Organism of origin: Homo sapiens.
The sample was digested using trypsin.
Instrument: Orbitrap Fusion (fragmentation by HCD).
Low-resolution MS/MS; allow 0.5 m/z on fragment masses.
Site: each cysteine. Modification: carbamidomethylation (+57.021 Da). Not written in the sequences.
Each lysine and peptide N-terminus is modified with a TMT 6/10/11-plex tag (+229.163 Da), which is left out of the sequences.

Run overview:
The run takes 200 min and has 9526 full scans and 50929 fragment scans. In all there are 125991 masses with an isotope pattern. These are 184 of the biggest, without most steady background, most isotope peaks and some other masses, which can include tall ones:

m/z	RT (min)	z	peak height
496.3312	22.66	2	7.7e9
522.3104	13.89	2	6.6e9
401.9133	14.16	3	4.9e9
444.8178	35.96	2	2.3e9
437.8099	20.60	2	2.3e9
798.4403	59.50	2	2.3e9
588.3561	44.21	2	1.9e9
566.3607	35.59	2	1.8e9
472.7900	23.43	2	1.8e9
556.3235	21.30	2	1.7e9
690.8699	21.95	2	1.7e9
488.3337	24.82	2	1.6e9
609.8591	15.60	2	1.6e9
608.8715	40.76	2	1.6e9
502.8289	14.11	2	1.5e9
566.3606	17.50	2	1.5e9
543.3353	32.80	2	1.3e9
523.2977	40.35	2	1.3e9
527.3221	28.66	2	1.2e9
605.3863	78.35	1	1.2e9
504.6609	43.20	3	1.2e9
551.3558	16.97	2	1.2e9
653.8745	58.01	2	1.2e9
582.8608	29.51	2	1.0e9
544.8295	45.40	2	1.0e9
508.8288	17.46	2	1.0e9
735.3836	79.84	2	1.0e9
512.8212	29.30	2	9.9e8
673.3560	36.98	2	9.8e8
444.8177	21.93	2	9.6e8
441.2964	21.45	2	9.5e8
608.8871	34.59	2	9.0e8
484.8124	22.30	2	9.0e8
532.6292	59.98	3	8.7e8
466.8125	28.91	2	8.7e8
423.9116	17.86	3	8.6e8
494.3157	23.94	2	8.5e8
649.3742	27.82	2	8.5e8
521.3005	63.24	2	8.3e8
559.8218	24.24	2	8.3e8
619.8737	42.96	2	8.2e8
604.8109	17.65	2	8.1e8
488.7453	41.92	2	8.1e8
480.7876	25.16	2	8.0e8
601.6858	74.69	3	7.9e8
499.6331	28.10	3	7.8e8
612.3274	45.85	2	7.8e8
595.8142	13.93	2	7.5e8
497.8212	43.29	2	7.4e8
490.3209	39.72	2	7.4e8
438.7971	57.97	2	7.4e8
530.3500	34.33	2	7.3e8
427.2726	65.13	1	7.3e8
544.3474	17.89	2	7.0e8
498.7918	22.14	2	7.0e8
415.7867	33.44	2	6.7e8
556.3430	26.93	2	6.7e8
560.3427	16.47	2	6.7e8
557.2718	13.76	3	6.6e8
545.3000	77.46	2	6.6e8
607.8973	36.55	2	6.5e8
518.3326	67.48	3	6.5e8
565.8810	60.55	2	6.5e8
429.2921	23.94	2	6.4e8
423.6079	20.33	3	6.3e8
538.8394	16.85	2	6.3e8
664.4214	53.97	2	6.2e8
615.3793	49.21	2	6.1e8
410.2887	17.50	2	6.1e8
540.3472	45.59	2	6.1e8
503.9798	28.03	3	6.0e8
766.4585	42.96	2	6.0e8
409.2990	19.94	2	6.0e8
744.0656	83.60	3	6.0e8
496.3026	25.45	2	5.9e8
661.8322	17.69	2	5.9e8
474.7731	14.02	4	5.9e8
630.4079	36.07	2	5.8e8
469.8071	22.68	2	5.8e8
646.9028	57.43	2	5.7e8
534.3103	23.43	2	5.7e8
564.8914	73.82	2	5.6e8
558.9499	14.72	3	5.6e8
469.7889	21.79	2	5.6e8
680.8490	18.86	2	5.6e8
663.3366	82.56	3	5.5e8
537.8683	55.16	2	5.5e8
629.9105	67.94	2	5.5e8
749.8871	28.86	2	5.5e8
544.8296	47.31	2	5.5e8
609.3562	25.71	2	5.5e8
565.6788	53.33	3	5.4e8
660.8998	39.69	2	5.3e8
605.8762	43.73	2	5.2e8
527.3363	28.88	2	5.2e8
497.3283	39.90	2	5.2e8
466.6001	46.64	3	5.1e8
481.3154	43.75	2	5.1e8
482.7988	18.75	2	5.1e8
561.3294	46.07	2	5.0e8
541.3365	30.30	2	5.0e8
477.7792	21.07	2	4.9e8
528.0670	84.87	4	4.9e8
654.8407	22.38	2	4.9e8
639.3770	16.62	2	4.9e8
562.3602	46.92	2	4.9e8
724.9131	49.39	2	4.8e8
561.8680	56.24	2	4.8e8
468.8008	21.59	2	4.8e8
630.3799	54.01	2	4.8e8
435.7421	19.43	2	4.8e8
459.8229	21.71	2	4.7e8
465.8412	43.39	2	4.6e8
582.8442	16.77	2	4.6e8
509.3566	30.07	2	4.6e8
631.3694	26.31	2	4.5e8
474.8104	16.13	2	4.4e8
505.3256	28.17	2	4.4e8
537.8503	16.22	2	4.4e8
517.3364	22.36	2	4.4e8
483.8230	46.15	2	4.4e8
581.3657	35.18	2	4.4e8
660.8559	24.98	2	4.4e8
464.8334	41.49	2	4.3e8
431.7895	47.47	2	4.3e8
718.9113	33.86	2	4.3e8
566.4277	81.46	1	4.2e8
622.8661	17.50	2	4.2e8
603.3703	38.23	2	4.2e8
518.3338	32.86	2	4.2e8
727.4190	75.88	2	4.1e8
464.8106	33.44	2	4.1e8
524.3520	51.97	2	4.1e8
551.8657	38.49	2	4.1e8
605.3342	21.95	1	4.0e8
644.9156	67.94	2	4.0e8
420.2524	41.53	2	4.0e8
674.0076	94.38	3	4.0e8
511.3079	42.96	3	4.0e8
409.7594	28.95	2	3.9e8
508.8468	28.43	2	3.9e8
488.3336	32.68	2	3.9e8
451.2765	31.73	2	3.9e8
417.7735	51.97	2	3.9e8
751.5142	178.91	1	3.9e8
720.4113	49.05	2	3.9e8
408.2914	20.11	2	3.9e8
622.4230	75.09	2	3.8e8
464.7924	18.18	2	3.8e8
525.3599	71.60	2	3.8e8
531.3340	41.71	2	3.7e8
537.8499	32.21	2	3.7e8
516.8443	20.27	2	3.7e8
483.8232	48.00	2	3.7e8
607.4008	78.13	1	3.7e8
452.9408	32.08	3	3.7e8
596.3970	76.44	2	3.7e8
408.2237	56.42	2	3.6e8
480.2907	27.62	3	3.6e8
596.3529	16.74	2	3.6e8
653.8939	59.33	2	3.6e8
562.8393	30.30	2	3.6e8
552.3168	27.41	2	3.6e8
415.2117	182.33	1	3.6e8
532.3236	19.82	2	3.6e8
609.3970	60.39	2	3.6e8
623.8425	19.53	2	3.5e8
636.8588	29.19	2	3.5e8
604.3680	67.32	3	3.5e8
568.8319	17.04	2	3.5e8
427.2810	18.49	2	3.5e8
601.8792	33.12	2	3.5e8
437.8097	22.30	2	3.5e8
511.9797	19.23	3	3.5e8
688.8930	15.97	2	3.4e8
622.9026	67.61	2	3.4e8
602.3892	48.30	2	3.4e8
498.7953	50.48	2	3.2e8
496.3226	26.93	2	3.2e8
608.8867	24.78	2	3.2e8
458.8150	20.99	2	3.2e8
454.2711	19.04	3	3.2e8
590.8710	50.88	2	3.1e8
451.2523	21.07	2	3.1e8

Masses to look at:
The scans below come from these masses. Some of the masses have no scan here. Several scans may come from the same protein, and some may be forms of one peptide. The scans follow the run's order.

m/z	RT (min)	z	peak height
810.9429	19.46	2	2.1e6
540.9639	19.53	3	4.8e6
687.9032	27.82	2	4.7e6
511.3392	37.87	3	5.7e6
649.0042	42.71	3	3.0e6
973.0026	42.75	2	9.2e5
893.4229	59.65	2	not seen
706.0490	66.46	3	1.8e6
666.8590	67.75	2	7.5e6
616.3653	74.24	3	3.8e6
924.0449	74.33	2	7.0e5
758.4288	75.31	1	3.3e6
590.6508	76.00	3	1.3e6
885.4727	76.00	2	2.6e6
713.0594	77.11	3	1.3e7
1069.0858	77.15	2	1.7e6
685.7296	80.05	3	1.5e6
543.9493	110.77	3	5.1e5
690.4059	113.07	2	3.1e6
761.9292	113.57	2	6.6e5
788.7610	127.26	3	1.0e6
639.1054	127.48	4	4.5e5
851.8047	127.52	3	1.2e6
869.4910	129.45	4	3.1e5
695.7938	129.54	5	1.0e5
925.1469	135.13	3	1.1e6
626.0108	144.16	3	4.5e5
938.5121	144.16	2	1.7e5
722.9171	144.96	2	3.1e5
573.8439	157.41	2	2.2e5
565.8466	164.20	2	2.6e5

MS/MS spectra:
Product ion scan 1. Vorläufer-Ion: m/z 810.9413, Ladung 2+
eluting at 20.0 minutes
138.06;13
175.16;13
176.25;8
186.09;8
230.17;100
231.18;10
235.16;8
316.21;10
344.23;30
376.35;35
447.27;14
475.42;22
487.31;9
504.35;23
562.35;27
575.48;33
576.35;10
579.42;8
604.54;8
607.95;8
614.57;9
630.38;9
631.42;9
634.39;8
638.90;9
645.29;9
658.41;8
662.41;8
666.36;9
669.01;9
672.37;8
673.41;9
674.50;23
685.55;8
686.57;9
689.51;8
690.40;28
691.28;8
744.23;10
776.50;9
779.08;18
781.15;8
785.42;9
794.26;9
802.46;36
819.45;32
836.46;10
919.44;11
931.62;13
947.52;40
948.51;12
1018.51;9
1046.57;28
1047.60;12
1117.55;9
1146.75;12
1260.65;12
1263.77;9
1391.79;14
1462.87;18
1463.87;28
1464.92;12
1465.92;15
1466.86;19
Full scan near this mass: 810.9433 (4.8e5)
Peaks accounted for: y1 = 376.35 | y2 = 504.35 | y3 = 575.48 | y4 = 674.50 | y6 = 931.62 | y8 = 1146.75 | b1 = 344.23 | b2 = 475.42 | b3 = 562.35 | b4 = 690.40 | b5 = 819.45 | b6 = 947.52 | b7 = 1046.57 | b8 = 1117.55 | y2-NH3 = 487.31 | b4-H2O = 672.37 | b4-NH3 = 673.41 | a1 = 316.21 | a2 = 447.27 | a4 = 662.41 | y3 isotope = 576.35 | b4 isotope = 691.28 | b6 isotope = 948.51 | b7 isotope = 1047.60
Possible peptides: {"NMSQEQVAQK": "very strong"}

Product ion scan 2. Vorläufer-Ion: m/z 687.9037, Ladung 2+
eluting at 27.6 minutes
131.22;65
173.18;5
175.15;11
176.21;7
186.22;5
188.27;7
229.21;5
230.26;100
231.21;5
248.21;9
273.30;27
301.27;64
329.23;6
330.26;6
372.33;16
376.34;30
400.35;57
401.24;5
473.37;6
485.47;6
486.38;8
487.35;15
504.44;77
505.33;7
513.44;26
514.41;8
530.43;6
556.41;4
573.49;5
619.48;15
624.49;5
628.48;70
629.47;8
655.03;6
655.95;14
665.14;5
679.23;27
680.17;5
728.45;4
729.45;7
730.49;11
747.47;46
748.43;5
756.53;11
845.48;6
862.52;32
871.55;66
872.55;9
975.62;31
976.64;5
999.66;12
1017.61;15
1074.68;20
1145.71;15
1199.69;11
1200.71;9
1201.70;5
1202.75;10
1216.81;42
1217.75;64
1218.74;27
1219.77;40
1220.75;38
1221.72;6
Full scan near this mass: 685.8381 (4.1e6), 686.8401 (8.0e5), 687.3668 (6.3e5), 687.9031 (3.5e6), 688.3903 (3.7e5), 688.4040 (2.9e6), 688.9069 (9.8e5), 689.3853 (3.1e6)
Peaks accounted for: y1 = 376.34 | y2 = 504.44 | y3 = 619.48 | y4 = 747.47 | y6 = 975.62 | y7 = 1074.68 | b1 = 301.27 | b2 = 400.35 | b4 = 628.48 | b5 = 756.53 | b6 = 871.55 | b7 = 999.66 | y2-H2O = 486.38 | y2-NH3 = 487.35 | y4-H2O = 729.45 | y4-NH3 = 730.49 | a1 = 273.30 | a2 = 372.33 | a5 = 728.45 | p-H2O++ = 679.23 | b2 isotope = 401.24 | y2 isotope = 505.33 | b4 isotope = 629.47 | y4 isotope = 748.43 | b6 isotope = 872.55 | y6 isotope = 976.64
Possible peptides: {"AVEVQDQK": "very strong"}

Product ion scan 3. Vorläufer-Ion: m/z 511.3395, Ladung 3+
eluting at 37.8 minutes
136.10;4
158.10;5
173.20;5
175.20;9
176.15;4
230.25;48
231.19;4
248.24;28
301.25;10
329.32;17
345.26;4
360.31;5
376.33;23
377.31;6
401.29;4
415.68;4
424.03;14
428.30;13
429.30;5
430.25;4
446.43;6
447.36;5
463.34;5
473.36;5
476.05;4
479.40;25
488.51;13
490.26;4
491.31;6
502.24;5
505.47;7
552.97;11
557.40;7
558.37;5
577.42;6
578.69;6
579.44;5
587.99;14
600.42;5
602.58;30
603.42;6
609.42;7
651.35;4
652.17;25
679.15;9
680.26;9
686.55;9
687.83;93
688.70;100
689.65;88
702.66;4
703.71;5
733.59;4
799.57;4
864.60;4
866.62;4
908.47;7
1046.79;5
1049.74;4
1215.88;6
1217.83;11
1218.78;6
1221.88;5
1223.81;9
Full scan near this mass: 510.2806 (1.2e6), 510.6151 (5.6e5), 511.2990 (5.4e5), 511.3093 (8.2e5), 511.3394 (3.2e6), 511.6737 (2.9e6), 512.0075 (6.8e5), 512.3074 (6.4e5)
Peaks accounted for: y1 = 376.33 | y2 = 733.59 | y3++ = 424.03 | y4++ = 488.51 | y5++ = 552.97 | y6++ = 602.58 | b1 = 329.32 | b2 = 428.30 | b3 = 557.40 | b4 = 686.55 | b5 = 799.57 | y4-H2O++ = 479.40 | a1 = 301.25 | y1 isotope = 377.31 | b2 isotope = 429.30
Possible peptides: {"VVEELKK": "moderate", "VVEEIKK": "very weak"}
Mass alone cannot separate the I and L versions.

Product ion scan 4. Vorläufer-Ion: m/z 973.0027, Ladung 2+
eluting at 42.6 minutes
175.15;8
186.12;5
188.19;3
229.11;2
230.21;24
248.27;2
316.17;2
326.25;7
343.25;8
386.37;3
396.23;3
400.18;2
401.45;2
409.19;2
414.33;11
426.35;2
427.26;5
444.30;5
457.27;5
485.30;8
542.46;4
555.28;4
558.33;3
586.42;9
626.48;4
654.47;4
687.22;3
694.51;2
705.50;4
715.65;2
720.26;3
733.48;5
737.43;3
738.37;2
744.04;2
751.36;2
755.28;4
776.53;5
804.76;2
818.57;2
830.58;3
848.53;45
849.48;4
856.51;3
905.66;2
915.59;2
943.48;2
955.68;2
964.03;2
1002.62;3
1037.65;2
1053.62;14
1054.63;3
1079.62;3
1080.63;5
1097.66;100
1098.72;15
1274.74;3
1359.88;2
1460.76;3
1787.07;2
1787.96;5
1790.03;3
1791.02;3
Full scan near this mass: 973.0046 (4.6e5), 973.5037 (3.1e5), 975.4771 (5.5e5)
Peaks accounted for: y1 = 175.15 | y3 = 343.25 | y4 = 444.30 | y8 = 856.51 | y11 = 1097.66 | y14 = 1460.76 | b2 = 414.33 | b3 = 485.30 | b4 = 586.42 | b5 = 733.48 | b6 = 848.53 | b8 = 1002.62 | b11 = 1274.74 | y2-NH3 = 229.11 | y3-NH3 = 326.25 | y4-H2O = 426.35 | y4-NH3 = 427.26 | y6-NH3 = 654.47 | y11-H2O = 1079.62 | y11-NH3 = 1080.63 | b2-H2O = 396.23 | b6-H2O = 830.58 | a2 = 386.37 | a3 = 457.27 | a4 = 558.33 | a5 = 705.50 | b6 isotope = 849.48 | y11 isotope = 1098.72
Possible peptides: {"PSATFDPGSGQQVTPAR": "very strong"}

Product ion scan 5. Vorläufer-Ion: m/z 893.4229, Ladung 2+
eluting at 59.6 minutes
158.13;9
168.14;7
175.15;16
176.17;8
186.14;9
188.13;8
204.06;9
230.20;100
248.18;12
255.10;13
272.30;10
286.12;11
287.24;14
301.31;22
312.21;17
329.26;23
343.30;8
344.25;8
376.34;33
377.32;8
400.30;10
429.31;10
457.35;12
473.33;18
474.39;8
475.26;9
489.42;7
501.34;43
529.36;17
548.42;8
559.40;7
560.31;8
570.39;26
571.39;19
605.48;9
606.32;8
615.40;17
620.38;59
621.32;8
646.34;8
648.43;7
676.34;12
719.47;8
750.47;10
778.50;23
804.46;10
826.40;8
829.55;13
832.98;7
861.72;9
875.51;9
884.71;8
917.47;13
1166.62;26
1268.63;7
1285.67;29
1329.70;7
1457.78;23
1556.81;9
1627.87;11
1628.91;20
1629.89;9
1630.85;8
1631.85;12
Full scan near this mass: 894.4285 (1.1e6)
Peaks accounted for: y1 = 175.15 | y2 = 272.30 | y4 = 457.35 | y5 = 620.38 | y10 = 1285.67 | b3 = 501.34 | b4 = 615.40 | b5 = 778.50 | b8 = 1166.62 | b9 = 1329.70 | y1-NH3 = 158.13 | y3-NH3 = 312.21 | y10-NH3 = 1268.63 | a1 = 301.31 | a3 = 473.33 | a5 = 750.47 | y3 or b1 = 329.26 | b10 or y12 = 1457.78 | p-H2O++ = 884.71 | y5 isotope = 621.32
Possible peptides: {"VGDNYLCDYQGPR": "very strong"}

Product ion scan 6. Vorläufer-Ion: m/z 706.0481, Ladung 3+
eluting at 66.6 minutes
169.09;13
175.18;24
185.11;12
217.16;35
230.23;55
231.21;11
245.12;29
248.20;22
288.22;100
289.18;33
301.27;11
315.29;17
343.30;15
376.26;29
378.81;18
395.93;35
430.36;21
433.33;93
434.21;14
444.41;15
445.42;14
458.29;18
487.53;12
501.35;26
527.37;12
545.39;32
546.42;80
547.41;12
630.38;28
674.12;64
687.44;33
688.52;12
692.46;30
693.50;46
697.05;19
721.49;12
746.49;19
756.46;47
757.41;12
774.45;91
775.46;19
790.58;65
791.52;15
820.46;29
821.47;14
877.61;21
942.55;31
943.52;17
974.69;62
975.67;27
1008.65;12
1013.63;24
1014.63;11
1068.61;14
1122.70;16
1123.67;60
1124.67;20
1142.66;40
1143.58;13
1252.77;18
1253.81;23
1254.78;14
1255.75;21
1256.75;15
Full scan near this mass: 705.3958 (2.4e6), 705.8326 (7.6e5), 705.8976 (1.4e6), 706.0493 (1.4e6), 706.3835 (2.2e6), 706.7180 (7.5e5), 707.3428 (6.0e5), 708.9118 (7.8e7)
Peaks accounted for: y1 = 376.26 | y2 = 433.33 | y2++ = 217.16 | y3 = 546.42 | y4 = 693.50 | y5 = 790.58 | y5++ = 395.93 | y6 = 877.61 | y7 = 974.69 | b1 = 301.27 | b2 = 430.36 | b3 = 501.35 | b4 = 630.38 | b5 = 687.44 | b6 = 774.45 | b8 = 942.55 | b9 = 1013.63 | b10 = 1142.66 | b6-H2O = 756.46 | a6 = 746.49 | y2 isotope = 434.21 | y3 isotope = 547.41 | b5 isotope = 688.52 | b6-H2O isotope = 757.41 | b6 isotope = 775.46 | y5 isotope = 791.52 | b8 isotope = 943.52 | y7 isotope = 975.67 | b9 isotope = 1014.63 | b10 isotope = 1143.58
Possible peptides: {"AEAEGSPAAEPSPFLGK": "very strong"}

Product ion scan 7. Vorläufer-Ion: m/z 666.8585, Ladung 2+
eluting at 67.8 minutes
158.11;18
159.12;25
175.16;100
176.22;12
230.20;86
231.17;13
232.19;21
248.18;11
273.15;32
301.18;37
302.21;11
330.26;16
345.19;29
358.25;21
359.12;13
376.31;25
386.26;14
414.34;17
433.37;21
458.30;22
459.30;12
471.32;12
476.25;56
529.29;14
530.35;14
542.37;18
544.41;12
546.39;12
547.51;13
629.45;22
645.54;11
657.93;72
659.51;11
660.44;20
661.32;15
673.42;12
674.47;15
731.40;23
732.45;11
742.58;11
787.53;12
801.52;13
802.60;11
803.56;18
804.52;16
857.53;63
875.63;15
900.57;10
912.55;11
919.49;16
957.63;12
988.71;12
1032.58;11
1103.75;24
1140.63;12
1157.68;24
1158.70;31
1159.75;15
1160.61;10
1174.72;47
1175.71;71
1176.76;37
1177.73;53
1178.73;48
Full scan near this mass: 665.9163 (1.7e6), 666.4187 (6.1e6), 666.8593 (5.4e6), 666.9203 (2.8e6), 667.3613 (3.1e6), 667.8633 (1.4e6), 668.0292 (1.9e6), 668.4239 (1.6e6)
Peaks accounted for: y1 = 175.16 | y3 = 476.25 | y8 = 919.49 | y9 = 1032.58 | b1 = 301.18 | b2 = 414.34 | b3 = 471.32 | b4 = 542.37 | b5 = 629.45 | b6 = 742.58 | b7 = 857.53 | b9 = 1158.70 | y1-NH3 = 158.11 | b9-H2O = 1140.63 | a1 = 273.15 | a2 = 386.26 | p-H2O++ = 657.93 | immonium W = 159.12 | b9 isotope = 1159.75
Possible peptides: {"ALGASLDWDR": "very strong"}

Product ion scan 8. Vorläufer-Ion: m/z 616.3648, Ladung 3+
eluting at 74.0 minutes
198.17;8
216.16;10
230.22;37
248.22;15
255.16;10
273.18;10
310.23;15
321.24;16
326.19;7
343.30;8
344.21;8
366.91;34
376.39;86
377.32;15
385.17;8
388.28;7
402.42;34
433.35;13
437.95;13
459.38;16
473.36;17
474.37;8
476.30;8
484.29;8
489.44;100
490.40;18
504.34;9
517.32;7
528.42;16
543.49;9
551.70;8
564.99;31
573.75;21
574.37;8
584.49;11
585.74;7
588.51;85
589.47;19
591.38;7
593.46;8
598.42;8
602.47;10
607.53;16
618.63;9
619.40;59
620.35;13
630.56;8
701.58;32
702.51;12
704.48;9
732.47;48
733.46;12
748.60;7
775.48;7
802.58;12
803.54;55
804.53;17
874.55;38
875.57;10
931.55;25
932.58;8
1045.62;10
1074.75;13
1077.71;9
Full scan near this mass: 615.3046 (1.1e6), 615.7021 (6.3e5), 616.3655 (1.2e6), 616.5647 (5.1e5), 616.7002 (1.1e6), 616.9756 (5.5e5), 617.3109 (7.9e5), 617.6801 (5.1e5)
Peaks accounted for: y1 = 376.39 | y2 = 489.44 | y3 = 588.51 | y4 = 701.58 | y5 = 802.58 | b2 = 388.28 | b3 = 459.38 | b3++ = 230.22 | b4 = 619.40 | b5 = 732.47 | b5++ = 366.91 | b6 = 803.54 | b7 = 874.55 | b7++ = 437.95 | b8 = 931.55 | b9 = 1045.62 | b10++ = 573.75 | b11++ = 630.56 | b10-H2O++ = 564.99 | a4 = 591.38 | a5 = 704.48 | a6 = 775.48 | y1 isotope = 377.32 | y2 isotope = 490.40 | y3 isotope = 589.47 | b4 isotope = 620.35 | y4 isotope = 702.51 | b5 isotope = 733.46 | b6 isotope = 804.53 | b7 isotope = 875.57 | b8 isotope = 932.58
Possible peptides: {"SAACLAAGNTLVLK": "very strong"}

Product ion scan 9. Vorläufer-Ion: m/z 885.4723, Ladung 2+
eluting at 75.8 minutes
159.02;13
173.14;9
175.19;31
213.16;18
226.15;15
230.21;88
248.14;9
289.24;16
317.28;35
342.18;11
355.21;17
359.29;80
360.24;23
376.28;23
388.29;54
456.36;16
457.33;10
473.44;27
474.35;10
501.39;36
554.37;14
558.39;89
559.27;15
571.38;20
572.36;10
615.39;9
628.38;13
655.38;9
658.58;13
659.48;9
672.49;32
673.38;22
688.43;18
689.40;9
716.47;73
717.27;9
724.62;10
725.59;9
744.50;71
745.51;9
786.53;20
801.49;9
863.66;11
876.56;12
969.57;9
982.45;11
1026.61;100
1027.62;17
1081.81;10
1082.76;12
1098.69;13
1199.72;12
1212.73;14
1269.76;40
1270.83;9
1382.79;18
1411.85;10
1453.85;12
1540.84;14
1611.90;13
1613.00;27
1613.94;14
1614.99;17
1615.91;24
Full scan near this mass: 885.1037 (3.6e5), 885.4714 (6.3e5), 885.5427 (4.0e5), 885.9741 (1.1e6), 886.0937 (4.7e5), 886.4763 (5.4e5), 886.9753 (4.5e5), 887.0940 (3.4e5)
Peaks accounted for: y1 = 175.19 | y3 = 359.29 | y4 = 474.35 | y5 = 571.38 | y6 = 672.49 | y7 = 801.49 | y9 = 1026.61 | y10 = 1212.73 | y11 = 1269.76 | y12 = 1382.79 | y13 = 1453.85 | b1 = 317.28 | b2 = 388.29 | b3 = 501.39 | b4 = 558.39 | b5 = 744.50 | b7 = 969.57 | b8 = 1098.69 | b9 = 1199.72 | b11 = 1411.85 | y5-NH3 = 554.37 | y6-NH3 = 655.38 | a1 = 289.24 | a3 = 473.44 | a5 = 716.47 | y4-H2O or y8-H2O++ = 456.36 | p-H2O++ = 876.56 | immonium W = 159.02 | b4 isotope = 559.27 | b5 isotope = 745.51 | y9 isotope = 1027.62 | y11 isotope = 1270.83
Possible peptides: {"SALGWPQETPDLAR": "very strong"}

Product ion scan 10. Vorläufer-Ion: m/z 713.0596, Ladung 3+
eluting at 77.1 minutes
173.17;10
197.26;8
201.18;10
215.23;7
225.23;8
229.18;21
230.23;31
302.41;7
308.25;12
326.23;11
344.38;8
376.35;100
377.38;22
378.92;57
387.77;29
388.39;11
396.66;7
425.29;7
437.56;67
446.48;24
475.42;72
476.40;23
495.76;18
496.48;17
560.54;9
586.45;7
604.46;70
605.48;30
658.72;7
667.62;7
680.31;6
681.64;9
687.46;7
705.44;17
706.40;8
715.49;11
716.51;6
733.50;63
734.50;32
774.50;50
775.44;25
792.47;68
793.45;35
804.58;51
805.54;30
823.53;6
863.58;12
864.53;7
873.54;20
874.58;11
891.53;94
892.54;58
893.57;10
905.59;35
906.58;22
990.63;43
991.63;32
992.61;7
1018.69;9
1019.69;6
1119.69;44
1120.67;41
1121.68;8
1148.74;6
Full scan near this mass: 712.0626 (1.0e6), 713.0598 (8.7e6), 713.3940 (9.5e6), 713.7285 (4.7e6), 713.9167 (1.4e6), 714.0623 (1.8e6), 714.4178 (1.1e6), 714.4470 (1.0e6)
Peaks accounted for: y1 = 376.35 | y2 = 475.42 | y3 = 604.46 | y4 = 733.50 | y5 = 804.58 | y6 = 905.59 | y7 = 1018.69 | b5 = 705.44 | b6 = 792.47 | b7 = 891.53 | b7++ = 446.48 | b8 = 990.63 | b8++ = 495.76 | b9 = 1119.69 | b9++ = 560.54 | b11++ = 667.62 | y4-H2O = 715.49 | b5-H2O = 687.46 | b6-H2O = 774.50 | b7-H2O = 873.54 | a7 = 863.58 | y1 isotope = 377.38 | y2 isotope = 476.40 | y3 isotope = 605.48 | b5 isotope = 706.40 | y4 isotope = 734.50 | b6-H2O isotope = 775.44 | b6 isotope = 793.45 | y5 isotope = 805.54 | b7-H2O isotope = 874.58 | b7 isotope = 892.54 | y6 isotope = 906.58 | b8 isotope = 991.63 | y7 isotope = 1019.69
Possible peptides: {"STGETSVVELTAEEVK": "very strong"}

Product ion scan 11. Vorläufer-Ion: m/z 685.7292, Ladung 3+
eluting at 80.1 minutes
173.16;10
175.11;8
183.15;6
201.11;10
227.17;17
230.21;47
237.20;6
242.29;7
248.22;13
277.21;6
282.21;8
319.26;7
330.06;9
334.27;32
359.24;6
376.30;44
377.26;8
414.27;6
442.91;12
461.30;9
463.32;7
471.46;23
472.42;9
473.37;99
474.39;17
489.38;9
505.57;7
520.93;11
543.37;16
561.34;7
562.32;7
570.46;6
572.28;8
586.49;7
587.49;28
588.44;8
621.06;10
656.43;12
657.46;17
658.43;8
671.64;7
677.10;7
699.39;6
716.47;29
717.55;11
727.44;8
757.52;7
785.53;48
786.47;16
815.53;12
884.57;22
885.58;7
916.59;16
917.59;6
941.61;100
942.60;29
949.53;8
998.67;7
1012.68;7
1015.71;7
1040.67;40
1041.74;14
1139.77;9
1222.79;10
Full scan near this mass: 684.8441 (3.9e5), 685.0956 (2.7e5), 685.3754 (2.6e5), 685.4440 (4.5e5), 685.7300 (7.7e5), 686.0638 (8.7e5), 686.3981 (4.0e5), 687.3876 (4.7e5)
Peaks accounted for: y1 = 376.30 | y2 = 473.37 | y2++ = 237.20 | y3 = 587.49 | y4 = 716.47 | y5 = 815.53 | y6 = 916.59 | y7 = 1015.71 | y9++ = 586.49 | b2 = 414.27 | b3 = 543.37 | b4 = 656.43 | b5 = 785.53 | b6 = 884.57 | b6++ = 442.91 | b7 = 941.61 | b7++ = 471.46 | b8 = 1040.67 | b8++ = 520.93 | b9 = 1139.77 | b10++ = 621.06 | y4-NH3 = 699.39 | y7-NH3 = 998.67 | b9-H2O++ = 561.34 | b10-H2O = 1222.79 | y1 isotope = 377.26 | y2 isotope = 474.39 | y3 isotope = 588.44 | y4 isotope = 717.55 | b5 isotope = 786.47 | b6 isotope = 885.58 | y6 isotope = 917.59 | b7 isotope = 942.60 | b8 isotope = 1041.74
Possible peptides: {"PSEIEVGVVTVENPK": "very strong"}

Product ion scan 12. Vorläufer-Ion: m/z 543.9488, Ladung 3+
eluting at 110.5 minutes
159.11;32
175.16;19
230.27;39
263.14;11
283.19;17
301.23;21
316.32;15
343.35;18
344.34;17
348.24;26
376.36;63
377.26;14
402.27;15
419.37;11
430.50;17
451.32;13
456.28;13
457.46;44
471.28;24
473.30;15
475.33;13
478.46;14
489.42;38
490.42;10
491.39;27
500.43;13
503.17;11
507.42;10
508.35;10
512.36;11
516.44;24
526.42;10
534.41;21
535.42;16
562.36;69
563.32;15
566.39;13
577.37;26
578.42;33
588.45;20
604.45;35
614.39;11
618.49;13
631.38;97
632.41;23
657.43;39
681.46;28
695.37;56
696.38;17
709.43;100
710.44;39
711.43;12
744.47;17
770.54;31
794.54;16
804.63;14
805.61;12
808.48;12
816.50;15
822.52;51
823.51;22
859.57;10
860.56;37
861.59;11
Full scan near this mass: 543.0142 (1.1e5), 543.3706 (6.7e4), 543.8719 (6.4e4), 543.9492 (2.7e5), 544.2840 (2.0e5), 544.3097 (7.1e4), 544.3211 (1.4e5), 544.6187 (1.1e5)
Peaks accounted for: y1 = 175.16 | y3 = 451.32 | y5 = 695.37 | y5++ = 348.24 | y6 = 808.48 | b2 = 402.27 | b3 = 562.36 | b4 = 709.43 | b5 = 822.52 | a3 = 534.41 | b3 isotope = 563.32 | y5 isotope = 696.38 | b4 isotope = 710.44 | b5 isotope = 823.51
Possible peptides: {"TACFLLPM[+15.9949]FER": "strong"}

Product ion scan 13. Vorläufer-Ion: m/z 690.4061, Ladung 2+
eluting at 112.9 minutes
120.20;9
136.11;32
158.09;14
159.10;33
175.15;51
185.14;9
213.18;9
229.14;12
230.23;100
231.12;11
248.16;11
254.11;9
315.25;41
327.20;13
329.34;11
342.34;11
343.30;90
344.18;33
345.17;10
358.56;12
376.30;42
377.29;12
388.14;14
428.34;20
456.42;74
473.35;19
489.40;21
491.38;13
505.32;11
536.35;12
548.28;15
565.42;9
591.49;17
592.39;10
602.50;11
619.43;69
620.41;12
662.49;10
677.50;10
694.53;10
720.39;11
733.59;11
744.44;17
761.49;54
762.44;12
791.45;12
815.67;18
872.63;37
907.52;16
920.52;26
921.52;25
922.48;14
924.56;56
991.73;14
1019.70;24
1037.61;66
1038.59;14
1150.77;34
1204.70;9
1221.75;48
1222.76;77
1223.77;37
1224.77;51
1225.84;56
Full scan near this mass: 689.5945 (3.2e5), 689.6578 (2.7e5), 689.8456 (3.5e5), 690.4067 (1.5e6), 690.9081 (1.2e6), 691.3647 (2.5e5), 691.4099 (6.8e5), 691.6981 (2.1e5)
Peaks accounted for: y1 = 175.15 | y4 = 565.42 | y6 = 761.49 | y7 = 924.56 | y8 = 1037.61 | b1 = 343.30 | b2 = 456.42 | b3 = 619.43 | b5 = 815.67 | b6 = 872.63 | b7 = 1019.70 | y1-NH3 = 158.09 | y3-NH3 = 491.38 | y6-NH3 = 744.44 | y7-NH3 = 907.52 | a1 = 315.25 | a2 = 428.34 | a3 = 591.49 | a7 = 991.73 | immonium F = 120.20 | immonium Y = 136.11 | immonium W = 159.10 | b3 isotope = 620.41 | y6 isotope = 762.44 | y8 isotope = 1038.59
Possible peptides: {"LIYPVGFWR": "very strong"}

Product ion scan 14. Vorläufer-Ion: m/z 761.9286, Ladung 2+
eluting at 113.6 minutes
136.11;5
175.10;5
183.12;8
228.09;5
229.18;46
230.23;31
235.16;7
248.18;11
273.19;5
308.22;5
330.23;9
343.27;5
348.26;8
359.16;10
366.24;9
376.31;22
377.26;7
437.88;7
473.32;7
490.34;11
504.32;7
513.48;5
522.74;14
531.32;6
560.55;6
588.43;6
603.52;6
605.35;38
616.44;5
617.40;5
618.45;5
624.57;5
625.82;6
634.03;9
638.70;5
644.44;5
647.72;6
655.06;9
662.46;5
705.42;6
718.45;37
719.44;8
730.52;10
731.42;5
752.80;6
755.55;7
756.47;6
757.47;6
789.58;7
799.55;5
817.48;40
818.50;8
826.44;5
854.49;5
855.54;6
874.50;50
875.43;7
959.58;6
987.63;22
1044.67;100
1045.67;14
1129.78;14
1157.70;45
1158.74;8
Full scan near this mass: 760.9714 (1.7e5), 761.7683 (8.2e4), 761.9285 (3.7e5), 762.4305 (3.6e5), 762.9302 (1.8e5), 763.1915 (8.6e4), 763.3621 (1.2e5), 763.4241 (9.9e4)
Peaks accounted for: y2 = 229.18 | y3 = 366.24 | b1 = 359.16 | b2 = 490.34 | b3 = 605.35 | b4 = 718.45 | b5 = 817.48 | b6 = 874.50 | b7 = 987.63 | b8 = 1044.67 | b9 = 1157.70 | y3-H2O = 348.26 | b5-H2O = 799.55 | a5 = 789.58 | a7 = 959.58 | a9 = 1129.78 | b4 isotope = 719.44 | b5 isotope = 818.50 | b6 isotope = 875.43 | b8 isotope = 1045.67 | b9 isotope = 1158.74
Possible peptides: {"EMDLVGLGLHPL": "very strong"}

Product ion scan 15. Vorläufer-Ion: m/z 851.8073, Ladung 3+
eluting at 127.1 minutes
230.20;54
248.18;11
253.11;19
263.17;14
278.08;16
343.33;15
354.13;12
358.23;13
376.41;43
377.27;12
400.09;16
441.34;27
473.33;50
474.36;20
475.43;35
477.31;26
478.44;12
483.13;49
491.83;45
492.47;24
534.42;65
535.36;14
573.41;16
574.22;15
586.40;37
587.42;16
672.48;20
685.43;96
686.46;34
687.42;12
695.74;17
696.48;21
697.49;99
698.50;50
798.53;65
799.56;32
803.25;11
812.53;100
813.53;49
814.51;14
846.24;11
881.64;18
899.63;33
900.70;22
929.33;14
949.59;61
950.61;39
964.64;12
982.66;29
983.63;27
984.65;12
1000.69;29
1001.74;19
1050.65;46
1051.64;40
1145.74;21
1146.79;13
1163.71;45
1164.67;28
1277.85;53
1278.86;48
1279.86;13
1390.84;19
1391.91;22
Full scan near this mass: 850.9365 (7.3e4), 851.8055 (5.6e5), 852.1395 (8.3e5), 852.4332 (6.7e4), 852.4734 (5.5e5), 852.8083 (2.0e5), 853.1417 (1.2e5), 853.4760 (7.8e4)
Peaks accounted for: y1 = 376.41 | y2 = 477.31 | y3 = 534.42 | y4 = 697.49 | y5 = 812.53 | y6 = 949.59 | y6++ = 475.43 | y7 = 1050.65 | b1 = 358.23 | b2 = 473.33 | b3 = 586.40 | b4 = 685.43 | b4++ = 343.33 | b5 = 798.53 | b6 = 899.63 | b7 = 1000.69 | b9 = 1277.85 | b12++ = 803.25 | b14++ = 929.33 | b6-H2O = 881.64 | b7-H2O = 982.66 | b8-H2O or y8-H2O = 1145.74 | y8 or b8 = 1163.71 | y10 or b10 = 1390.84 | p-H2O+++ = 846.24 | y1 isotope = 377.27 | b2 isotope = 474.36 | y3 isotope = 535.36 | b3 isotope = 587.42 | b4 isotope = 686.46 | y4 isotope = 698.50 | b5 isotope = 799.56 | y5 isotope = 813.53 | b6 isotope = 900.70 | y6 isotope = 950.61 | b7 isotope = 1001.74 | b9 isotope = 1278.86
Possible peptides: {"QDIVLTTYNILTHDYGTK": "very strong"}

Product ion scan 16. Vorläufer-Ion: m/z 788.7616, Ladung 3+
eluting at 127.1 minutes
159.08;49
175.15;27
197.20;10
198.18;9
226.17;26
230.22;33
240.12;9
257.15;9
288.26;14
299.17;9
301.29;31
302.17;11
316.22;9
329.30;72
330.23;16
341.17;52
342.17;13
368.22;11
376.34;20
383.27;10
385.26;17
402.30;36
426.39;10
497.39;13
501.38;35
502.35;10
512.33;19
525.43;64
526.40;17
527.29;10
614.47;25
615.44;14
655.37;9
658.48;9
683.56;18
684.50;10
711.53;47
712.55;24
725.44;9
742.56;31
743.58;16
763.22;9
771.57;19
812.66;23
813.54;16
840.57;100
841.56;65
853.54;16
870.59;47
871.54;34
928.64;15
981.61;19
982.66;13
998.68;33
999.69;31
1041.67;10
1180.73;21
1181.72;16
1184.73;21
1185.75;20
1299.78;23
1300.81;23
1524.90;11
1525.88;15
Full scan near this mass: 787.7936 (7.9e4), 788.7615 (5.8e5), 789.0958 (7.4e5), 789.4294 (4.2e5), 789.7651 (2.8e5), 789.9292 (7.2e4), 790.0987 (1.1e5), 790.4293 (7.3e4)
Peaks accounted for: y1 = 175.15 | y2 = 288.26 | y3 = 402.30 | y4 = 501.38 | y5 = 614.47 | y6 = 742.56 | y7 = 870.59 | y8 = 998.68 | y9 = 1184.73 | y10 = 1299.78 | y12 = 1524.90 | y12++ = 763.22 | b1 = 329.30 | b2 = 426.39 | b3 = 525.43 | b4 = 711.53 | b5 = 840.57 | b8 = 1180.73 | y3-NH3 = 385.26 | y7-NH3 = 853.54 | y8-NH3 = 981.61 | a1 = 301.29 | a3 = 497.39 | a4 = 683.56 | immonium W = 159.08 | y4 isotope = 502.35 | b3 isotope = 526.40 | b4 isotope = 712.55 | y6 isotope = 743.58 | b5 isotope = 841.56 | y7 isotope = 871.54 | y8-NH3 isotope = 982.66 | b8 isotope = 1181.72 | y10 isotope = 1300.81
Possible peptides: {"VPVWEPQDWQQQLVNIR": "very strong"}

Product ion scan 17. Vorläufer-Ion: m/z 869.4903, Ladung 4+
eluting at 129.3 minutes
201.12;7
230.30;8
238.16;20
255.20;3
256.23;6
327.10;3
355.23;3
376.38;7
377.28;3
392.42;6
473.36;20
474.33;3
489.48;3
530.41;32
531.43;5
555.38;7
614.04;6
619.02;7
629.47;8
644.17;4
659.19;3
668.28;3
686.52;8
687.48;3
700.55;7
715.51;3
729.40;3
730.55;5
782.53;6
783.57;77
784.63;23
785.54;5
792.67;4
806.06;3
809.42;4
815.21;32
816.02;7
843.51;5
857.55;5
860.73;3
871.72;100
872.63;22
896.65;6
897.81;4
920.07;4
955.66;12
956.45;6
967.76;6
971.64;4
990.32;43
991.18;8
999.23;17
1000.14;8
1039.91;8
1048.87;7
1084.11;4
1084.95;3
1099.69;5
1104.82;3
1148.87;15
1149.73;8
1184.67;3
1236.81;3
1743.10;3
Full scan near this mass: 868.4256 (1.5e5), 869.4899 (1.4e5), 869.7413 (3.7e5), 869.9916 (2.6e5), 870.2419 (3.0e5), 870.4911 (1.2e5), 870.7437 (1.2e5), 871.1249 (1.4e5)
Peaks accounted for: y1 = 376.38 | y2 = 473.36 | y3 = 530.41 | y4 = 629.47 | y5 = 686.52 | y6 = 783.57 | y6++ = 392.42 | y7 = 896.65 | y8 = 967.76 | b5 = 730.55 | b6 = 843.51 | b7 = 971.64 | b8 = 1099.69 | b9 = 1236.81 | b9++ = 619.02 | b10++ = 700.55 | b13++ = 815.21 | b14++ = 871.72 | b15++ = 920.07 | b16++ = 955.66 | b17++ = 999.23 | b19++ = 1084.11 | b20++ = 1148.87 | b17-H2O++ = 990.32 | y2 isotope = 474.33 | y3 isotope = 531.43 | y5 isotope = 687.48 | y6 isotope = 784.63
Possible peptides: {"QTSAILQQHYGGDIPASVAELVALPGVGPK": "very strong"}

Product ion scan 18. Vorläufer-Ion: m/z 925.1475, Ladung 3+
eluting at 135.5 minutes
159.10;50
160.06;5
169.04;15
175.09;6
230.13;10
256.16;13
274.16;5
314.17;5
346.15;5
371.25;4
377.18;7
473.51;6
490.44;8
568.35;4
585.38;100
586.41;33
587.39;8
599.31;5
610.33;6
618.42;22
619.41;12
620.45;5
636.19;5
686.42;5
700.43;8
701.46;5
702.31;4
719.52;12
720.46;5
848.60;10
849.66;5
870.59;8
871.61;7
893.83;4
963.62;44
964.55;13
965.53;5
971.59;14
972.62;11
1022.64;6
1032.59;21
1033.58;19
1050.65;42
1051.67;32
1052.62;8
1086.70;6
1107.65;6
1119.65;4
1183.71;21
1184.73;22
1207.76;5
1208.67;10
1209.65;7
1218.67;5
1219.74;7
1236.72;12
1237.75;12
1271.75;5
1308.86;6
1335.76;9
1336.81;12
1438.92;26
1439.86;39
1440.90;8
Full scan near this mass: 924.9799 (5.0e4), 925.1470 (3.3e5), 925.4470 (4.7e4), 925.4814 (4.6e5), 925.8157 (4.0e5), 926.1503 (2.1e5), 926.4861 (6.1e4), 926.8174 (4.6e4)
Peaks accounted for: y1 = 175.09 | y2 = 274.16 | y5 = 585.38 | y6 = 700.43 | y8 = 870.59 | y9 = 971.59 | y10 = 1086.70 | y11 = 1183.71 | y12++ = 636.19 | y14 = 1438.92 | b2 = 490.44 | b3 = 618.42 | b4 = 719.52 | b5 = 848.60 | b7 = 1050.65 | b8 = 1236.72 | b9 = 1335.76 | y5-NH3 = 568.35 | b7-H2O = 1032.59 | b8-H2O = 1218.67 | b8-NH3 = 1219.74 | a7 = 1022.64 | a8 = 1208.67 | b6 or y18++ = 963.62 | immonium W = 159.10 | y5 isotope = 586.41 | b3 isotope = 619.41 | b4 isotope = 720.46 | b5 isotope = 849.66 | b7 isotope = 1051.67 | b8 isotope = 1237.75
Possible peptides: {"FLQTEDSWVPASPDTGLDPLTVR": "very strong"}

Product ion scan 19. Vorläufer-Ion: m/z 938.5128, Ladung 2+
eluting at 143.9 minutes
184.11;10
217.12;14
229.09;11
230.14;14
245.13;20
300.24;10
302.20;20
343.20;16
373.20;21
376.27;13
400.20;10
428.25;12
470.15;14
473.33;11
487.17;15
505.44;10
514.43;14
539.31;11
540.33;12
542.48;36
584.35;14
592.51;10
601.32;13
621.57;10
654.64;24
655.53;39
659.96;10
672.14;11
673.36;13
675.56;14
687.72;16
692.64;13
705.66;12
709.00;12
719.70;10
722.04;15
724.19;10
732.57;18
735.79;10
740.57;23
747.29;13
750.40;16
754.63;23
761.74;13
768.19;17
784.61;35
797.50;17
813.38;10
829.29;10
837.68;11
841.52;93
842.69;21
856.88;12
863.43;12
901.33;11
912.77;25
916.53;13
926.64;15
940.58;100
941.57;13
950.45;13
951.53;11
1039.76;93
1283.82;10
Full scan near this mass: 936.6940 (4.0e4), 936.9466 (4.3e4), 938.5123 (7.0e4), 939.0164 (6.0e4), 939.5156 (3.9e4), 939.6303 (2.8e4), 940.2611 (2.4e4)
Peaks accounted for: y7 = 740.57 | y8 = 837.68 | b1 = 343.20 | b3 = 542.48 | b4 = 655.53 | b5 = 784.61 | b6 = 841.52 | b7 = 940.58 | b8 = 1039.76 | b10 = 1283.82 | a3 = 514.43 | a7 = 912.77 | b6 isotope = 842.69 | b7 isotope = 941.57
Possible peptides: {"LAQIEGVVPFGANNAF": "very strong"}

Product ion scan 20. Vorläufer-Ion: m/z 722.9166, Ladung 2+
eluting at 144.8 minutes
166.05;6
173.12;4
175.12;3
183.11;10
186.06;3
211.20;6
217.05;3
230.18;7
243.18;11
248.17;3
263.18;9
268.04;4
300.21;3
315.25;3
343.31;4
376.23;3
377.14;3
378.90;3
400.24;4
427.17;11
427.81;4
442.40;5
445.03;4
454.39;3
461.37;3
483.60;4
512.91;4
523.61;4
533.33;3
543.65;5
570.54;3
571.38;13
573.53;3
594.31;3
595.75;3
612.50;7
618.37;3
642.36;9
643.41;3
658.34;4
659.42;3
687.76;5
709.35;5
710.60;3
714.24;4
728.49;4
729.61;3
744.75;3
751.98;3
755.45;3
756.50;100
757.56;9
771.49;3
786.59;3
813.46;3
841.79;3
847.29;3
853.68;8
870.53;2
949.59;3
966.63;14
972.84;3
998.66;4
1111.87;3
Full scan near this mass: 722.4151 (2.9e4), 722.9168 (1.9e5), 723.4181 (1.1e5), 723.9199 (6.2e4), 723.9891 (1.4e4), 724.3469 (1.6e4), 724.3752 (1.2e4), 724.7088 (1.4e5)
Peaks accounted for: y1 = 166.05 | b1 = 343.31 | b2 = 442.40 | b3 = 571.38 | b4 = 642.36 | b5 = 756.50 | b6 = 853.68 | b7 = 966.63 | y4-H2O = 461.37 | b7-NH3 = 949.59 | a1 = 315.25 | a5 = 728.49 | b4 isotope = 643.41 | b5 isotope = 757.56
Possible peptides: {"IVEANPLLEAF": "very strong"}

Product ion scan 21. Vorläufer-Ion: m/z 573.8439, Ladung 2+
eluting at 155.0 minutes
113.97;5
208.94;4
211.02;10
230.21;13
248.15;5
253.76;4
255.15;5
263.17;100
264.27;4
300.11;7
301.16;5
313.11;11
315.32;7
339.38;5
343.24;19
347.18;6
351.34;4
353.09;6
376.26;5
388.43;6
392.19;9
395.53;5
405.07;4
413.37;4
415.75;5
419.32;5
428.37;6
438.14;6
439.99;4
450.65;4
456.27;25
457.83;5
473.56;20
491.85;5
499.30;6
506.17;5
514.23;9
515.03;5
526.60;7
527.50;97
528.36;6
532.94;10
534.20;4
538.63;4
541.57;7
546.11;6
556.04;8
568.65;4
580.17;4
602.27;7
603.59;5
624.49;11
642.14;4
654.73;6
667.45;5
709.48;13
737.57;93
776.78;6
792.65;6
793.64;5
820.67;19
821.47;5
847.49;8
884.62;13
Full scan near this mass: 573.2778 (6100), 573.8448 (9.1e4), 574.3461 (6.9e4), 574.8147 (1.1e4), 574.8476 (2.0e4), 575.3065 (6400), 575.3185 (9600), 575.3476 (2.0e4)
Peaks accounted for: y2 = 263.17 | b1 = 343.24 | b2 = 456.27 | b3 = 527.50 | b4 = 624.49 | b5 = 737.57 | b6 = 884.62 | y3-H2O = 392.19 | a1 = 315.32 | a2 = 428.37 | a5 = 709.48 | b3 isotope = 528.36
Possible peptides: {"LLAPLM[+15.9949]PF": "very strong"}

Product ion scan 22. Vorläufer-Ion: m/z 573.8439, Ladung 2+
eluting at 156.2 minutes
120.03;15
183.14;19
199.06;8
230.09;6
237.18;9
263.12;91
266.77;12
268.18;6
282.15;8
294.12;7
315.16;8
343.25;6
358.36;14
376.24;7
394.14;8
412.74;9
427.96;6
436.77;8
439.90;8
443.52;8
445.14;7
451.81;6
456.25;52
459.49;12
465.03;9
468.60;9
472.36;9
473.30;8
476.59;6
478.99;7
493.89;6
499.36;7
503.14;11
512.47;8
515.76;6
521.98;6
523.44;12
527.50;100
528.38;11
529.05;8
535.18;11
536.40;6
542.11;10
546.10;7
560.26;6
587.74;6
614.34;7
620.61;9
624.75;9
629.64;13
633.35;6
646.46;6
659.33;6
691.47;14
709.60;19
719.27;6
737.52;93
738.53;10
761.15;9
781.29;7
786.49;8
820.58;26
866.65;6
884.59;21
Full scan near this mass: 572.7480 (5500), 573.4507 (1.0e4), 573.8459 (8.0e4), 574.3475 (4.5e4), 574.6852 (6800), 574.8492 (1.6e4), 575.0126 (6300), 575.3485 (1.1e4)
The same precursor as scan 21. Recurring here: that scan's b1, b2, b3, b5, b6 and y2.
Peaks accounted for: y2 = 263.12 | y4 = 523.44 | y5 = 620.61 | y6 = 691.47 | b1 = 343.25 | b2 = 456.25 | b3 = 527.50 | b5 = 737.52 | b6 = 884.59 | b6-H2O = 866.65 | a1 = 315.16 | a3 = 499.36 | immonium F = 120.03 | b3 isotope = 528.38 | b5 isotope = 738.53
Possible peptides: {"LLAPLM[+15.9949]PF": "very strong"}

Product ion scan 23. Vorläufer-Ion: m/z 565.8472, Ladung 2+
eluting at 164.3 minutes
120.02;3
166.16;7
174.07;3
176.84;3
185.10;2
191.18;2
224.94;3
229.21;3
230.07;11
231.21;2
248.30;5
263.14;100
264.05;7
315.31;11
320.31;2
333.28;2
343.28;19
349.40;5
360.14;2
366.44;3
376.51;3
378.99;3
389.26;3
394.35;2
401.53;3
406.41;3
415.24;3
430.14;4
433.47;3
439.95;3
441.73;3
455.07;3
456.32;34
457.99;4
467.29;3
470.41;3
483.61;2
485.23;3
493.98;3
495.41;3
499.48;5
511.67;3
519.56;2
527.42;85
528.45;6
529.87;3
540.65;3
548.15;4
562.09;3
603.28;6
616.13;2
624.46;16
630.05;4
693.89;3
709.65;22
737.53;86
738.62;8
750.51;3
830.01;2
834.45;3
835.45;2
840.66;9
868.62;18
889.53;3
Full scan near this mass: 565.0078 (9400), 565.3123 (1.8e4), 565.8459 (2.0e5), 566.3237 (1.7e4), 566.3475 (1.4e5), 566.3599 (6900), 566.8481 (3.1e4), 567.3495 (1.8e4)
Against scan 21, this peptide measures about 15.99 Da lighter. The peaks in common include scan 21's b1, b2, b3, b4, b5 and y2. Moved by the same mass: scan 21's b6 to 868.62.
Peaks accounted for: y1 = 166.16 | y2 = 263.14 | y3 = 394.35 | b1 = 343.28 | b2 = 456.32 | b3 = 527.42 | b4 = 624.46 | b5 = 737.53 | b6 = 868.62 | a1 = 315.31 | a3 = 499.48 | a6 = 840.66 | immonium F = 120.02 | b3 isotope = 528.45 | b5 isotope = 738.62
Possible peptides: {"LLAPLMPF": "very strong"}

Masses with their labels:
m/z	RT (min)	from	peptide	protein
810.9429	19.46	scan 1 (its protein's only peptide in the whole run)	NMSQEQVAQK	EARS2 (rests on one peptide)
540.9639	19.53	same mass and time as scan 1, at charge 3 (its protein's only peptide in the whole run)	NMSQEQVAQK	EARS2 (rests on one peptide)
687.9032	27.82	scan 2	AVEVQDQK	KIF1A
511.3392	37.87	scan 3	VVEELKK (I or L uncertain)	ALDH1L2 (or a close relative)
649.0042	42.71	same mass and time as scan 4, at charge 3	PSATFDPGSGQQVTPAR	CASZ1
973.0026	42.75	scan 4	PSATFDPGSGQQVTPAR	CASZ1
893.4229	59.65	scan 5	VGDNYLCDYQGPR	HDHD3
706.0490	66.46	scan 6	AEAEGSPAAEPSPFLGK	CASZ1
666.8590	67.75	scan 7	ALGASLDWDR	VARS2
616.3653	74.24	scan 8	SAACLAAGNTLVLK	ALDH1L2
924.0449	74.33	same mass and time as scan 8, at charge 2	SAACLAAGNTLVLK	ALDH1L2
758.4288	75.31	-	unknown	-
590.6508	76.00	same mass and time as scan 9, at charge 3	SALGWPQETPDLAR	VARS2
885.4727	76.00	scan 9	SALGWPQETPDLAR	VARS2
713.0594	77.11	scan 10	STGETSVVELTAEEVK	ALDH1L2
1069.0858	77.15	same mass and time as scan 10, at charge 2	STGETSVVELTAEEVK	ALDH1L2
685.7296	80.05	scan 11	PSEIEVGVVTVENPK	PSMA6
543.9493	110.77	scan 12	TACFLLPM[+15.9949]FER	DDX54
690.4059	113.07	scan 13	LIYPVGFWR	NTHL1
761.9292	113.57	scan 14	EMDLVGLGLHPL	DDX54
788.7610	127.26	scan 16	VPVWEPQDWQQQLVNIR	NTHL1
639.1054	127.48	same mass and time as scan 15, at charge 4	QDIVLTTYNILTHDYGTK	HLTF
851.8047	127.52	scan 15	QDIVLTTYNILTHDYGTK	HLTF
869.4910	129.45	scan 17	QTSAILQQHYGGDIPASVAELVALPGVGPK	NTHL1
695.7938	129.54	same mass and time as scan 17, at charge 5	QTSAILQQHYGGDIPASVAELVALPGVGPK	NTHL1
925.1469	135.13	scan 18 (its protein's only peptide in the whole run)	FLQTEDSWVPASPDTGLDPLTVR	RPP25L (rests on one peptide)
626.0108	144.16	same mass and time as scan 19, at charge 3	LAQIEGVVPFGANNAF	HLTF
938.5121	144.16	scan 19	LAQIEGVVPFGANNAF	HLTF
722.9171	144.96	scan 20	IVEANPLLEAF	MYO6
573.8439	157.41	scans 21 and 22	LLAPLM[+15.9949]PF	VARS2
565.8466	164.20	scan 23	LLAPLMPF	VARS2

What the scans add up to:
- Scans 3, 8 and 10: 3 peptides of Mitochondrial 10-formyltetrahydrofolate dehydrogenase (ALDH1L2, Q3SY69). These scans cover residues 328-343, 605-618 and 748-754 of its 923 residues. 1 of the peptides could also come from a close relative.
- Scans 4 and 6: 2 peptides of Zinc finger protein castor homolog 1 (CASZ1, Q86V15). These scans cover residues 887-903 and 976-992 of its 1759 residues.
- Scans 7, 9, 21, 22 and 23: 3 peptides of Valine--tRNA ligase, mitochondrial (VARS2, Q5ST30). These scans cover residues 235-244, 595-608 and 852-859 of its 1063 residues.
- Scans 12 and 14: 2 peptides of ATP-dependent RNA helicase DDX54 (DDX54, Q8TDD1). These scans cover residues 147-157 and 536-547 of its 881 residues.
- Scans 13, 16 and 17: 3 peptides of Endonuclease III-like protein 1 (NTHL1, P78549). These scans cover residues 76-92, 167-175 and 183-212 of its 304 residues.
- Scans 15 and 19: 2 peptides of Helicase-like transcription factor (HLTF, Q14527). These scans cover residues 127-142 and 524-541 of its 1009 residues.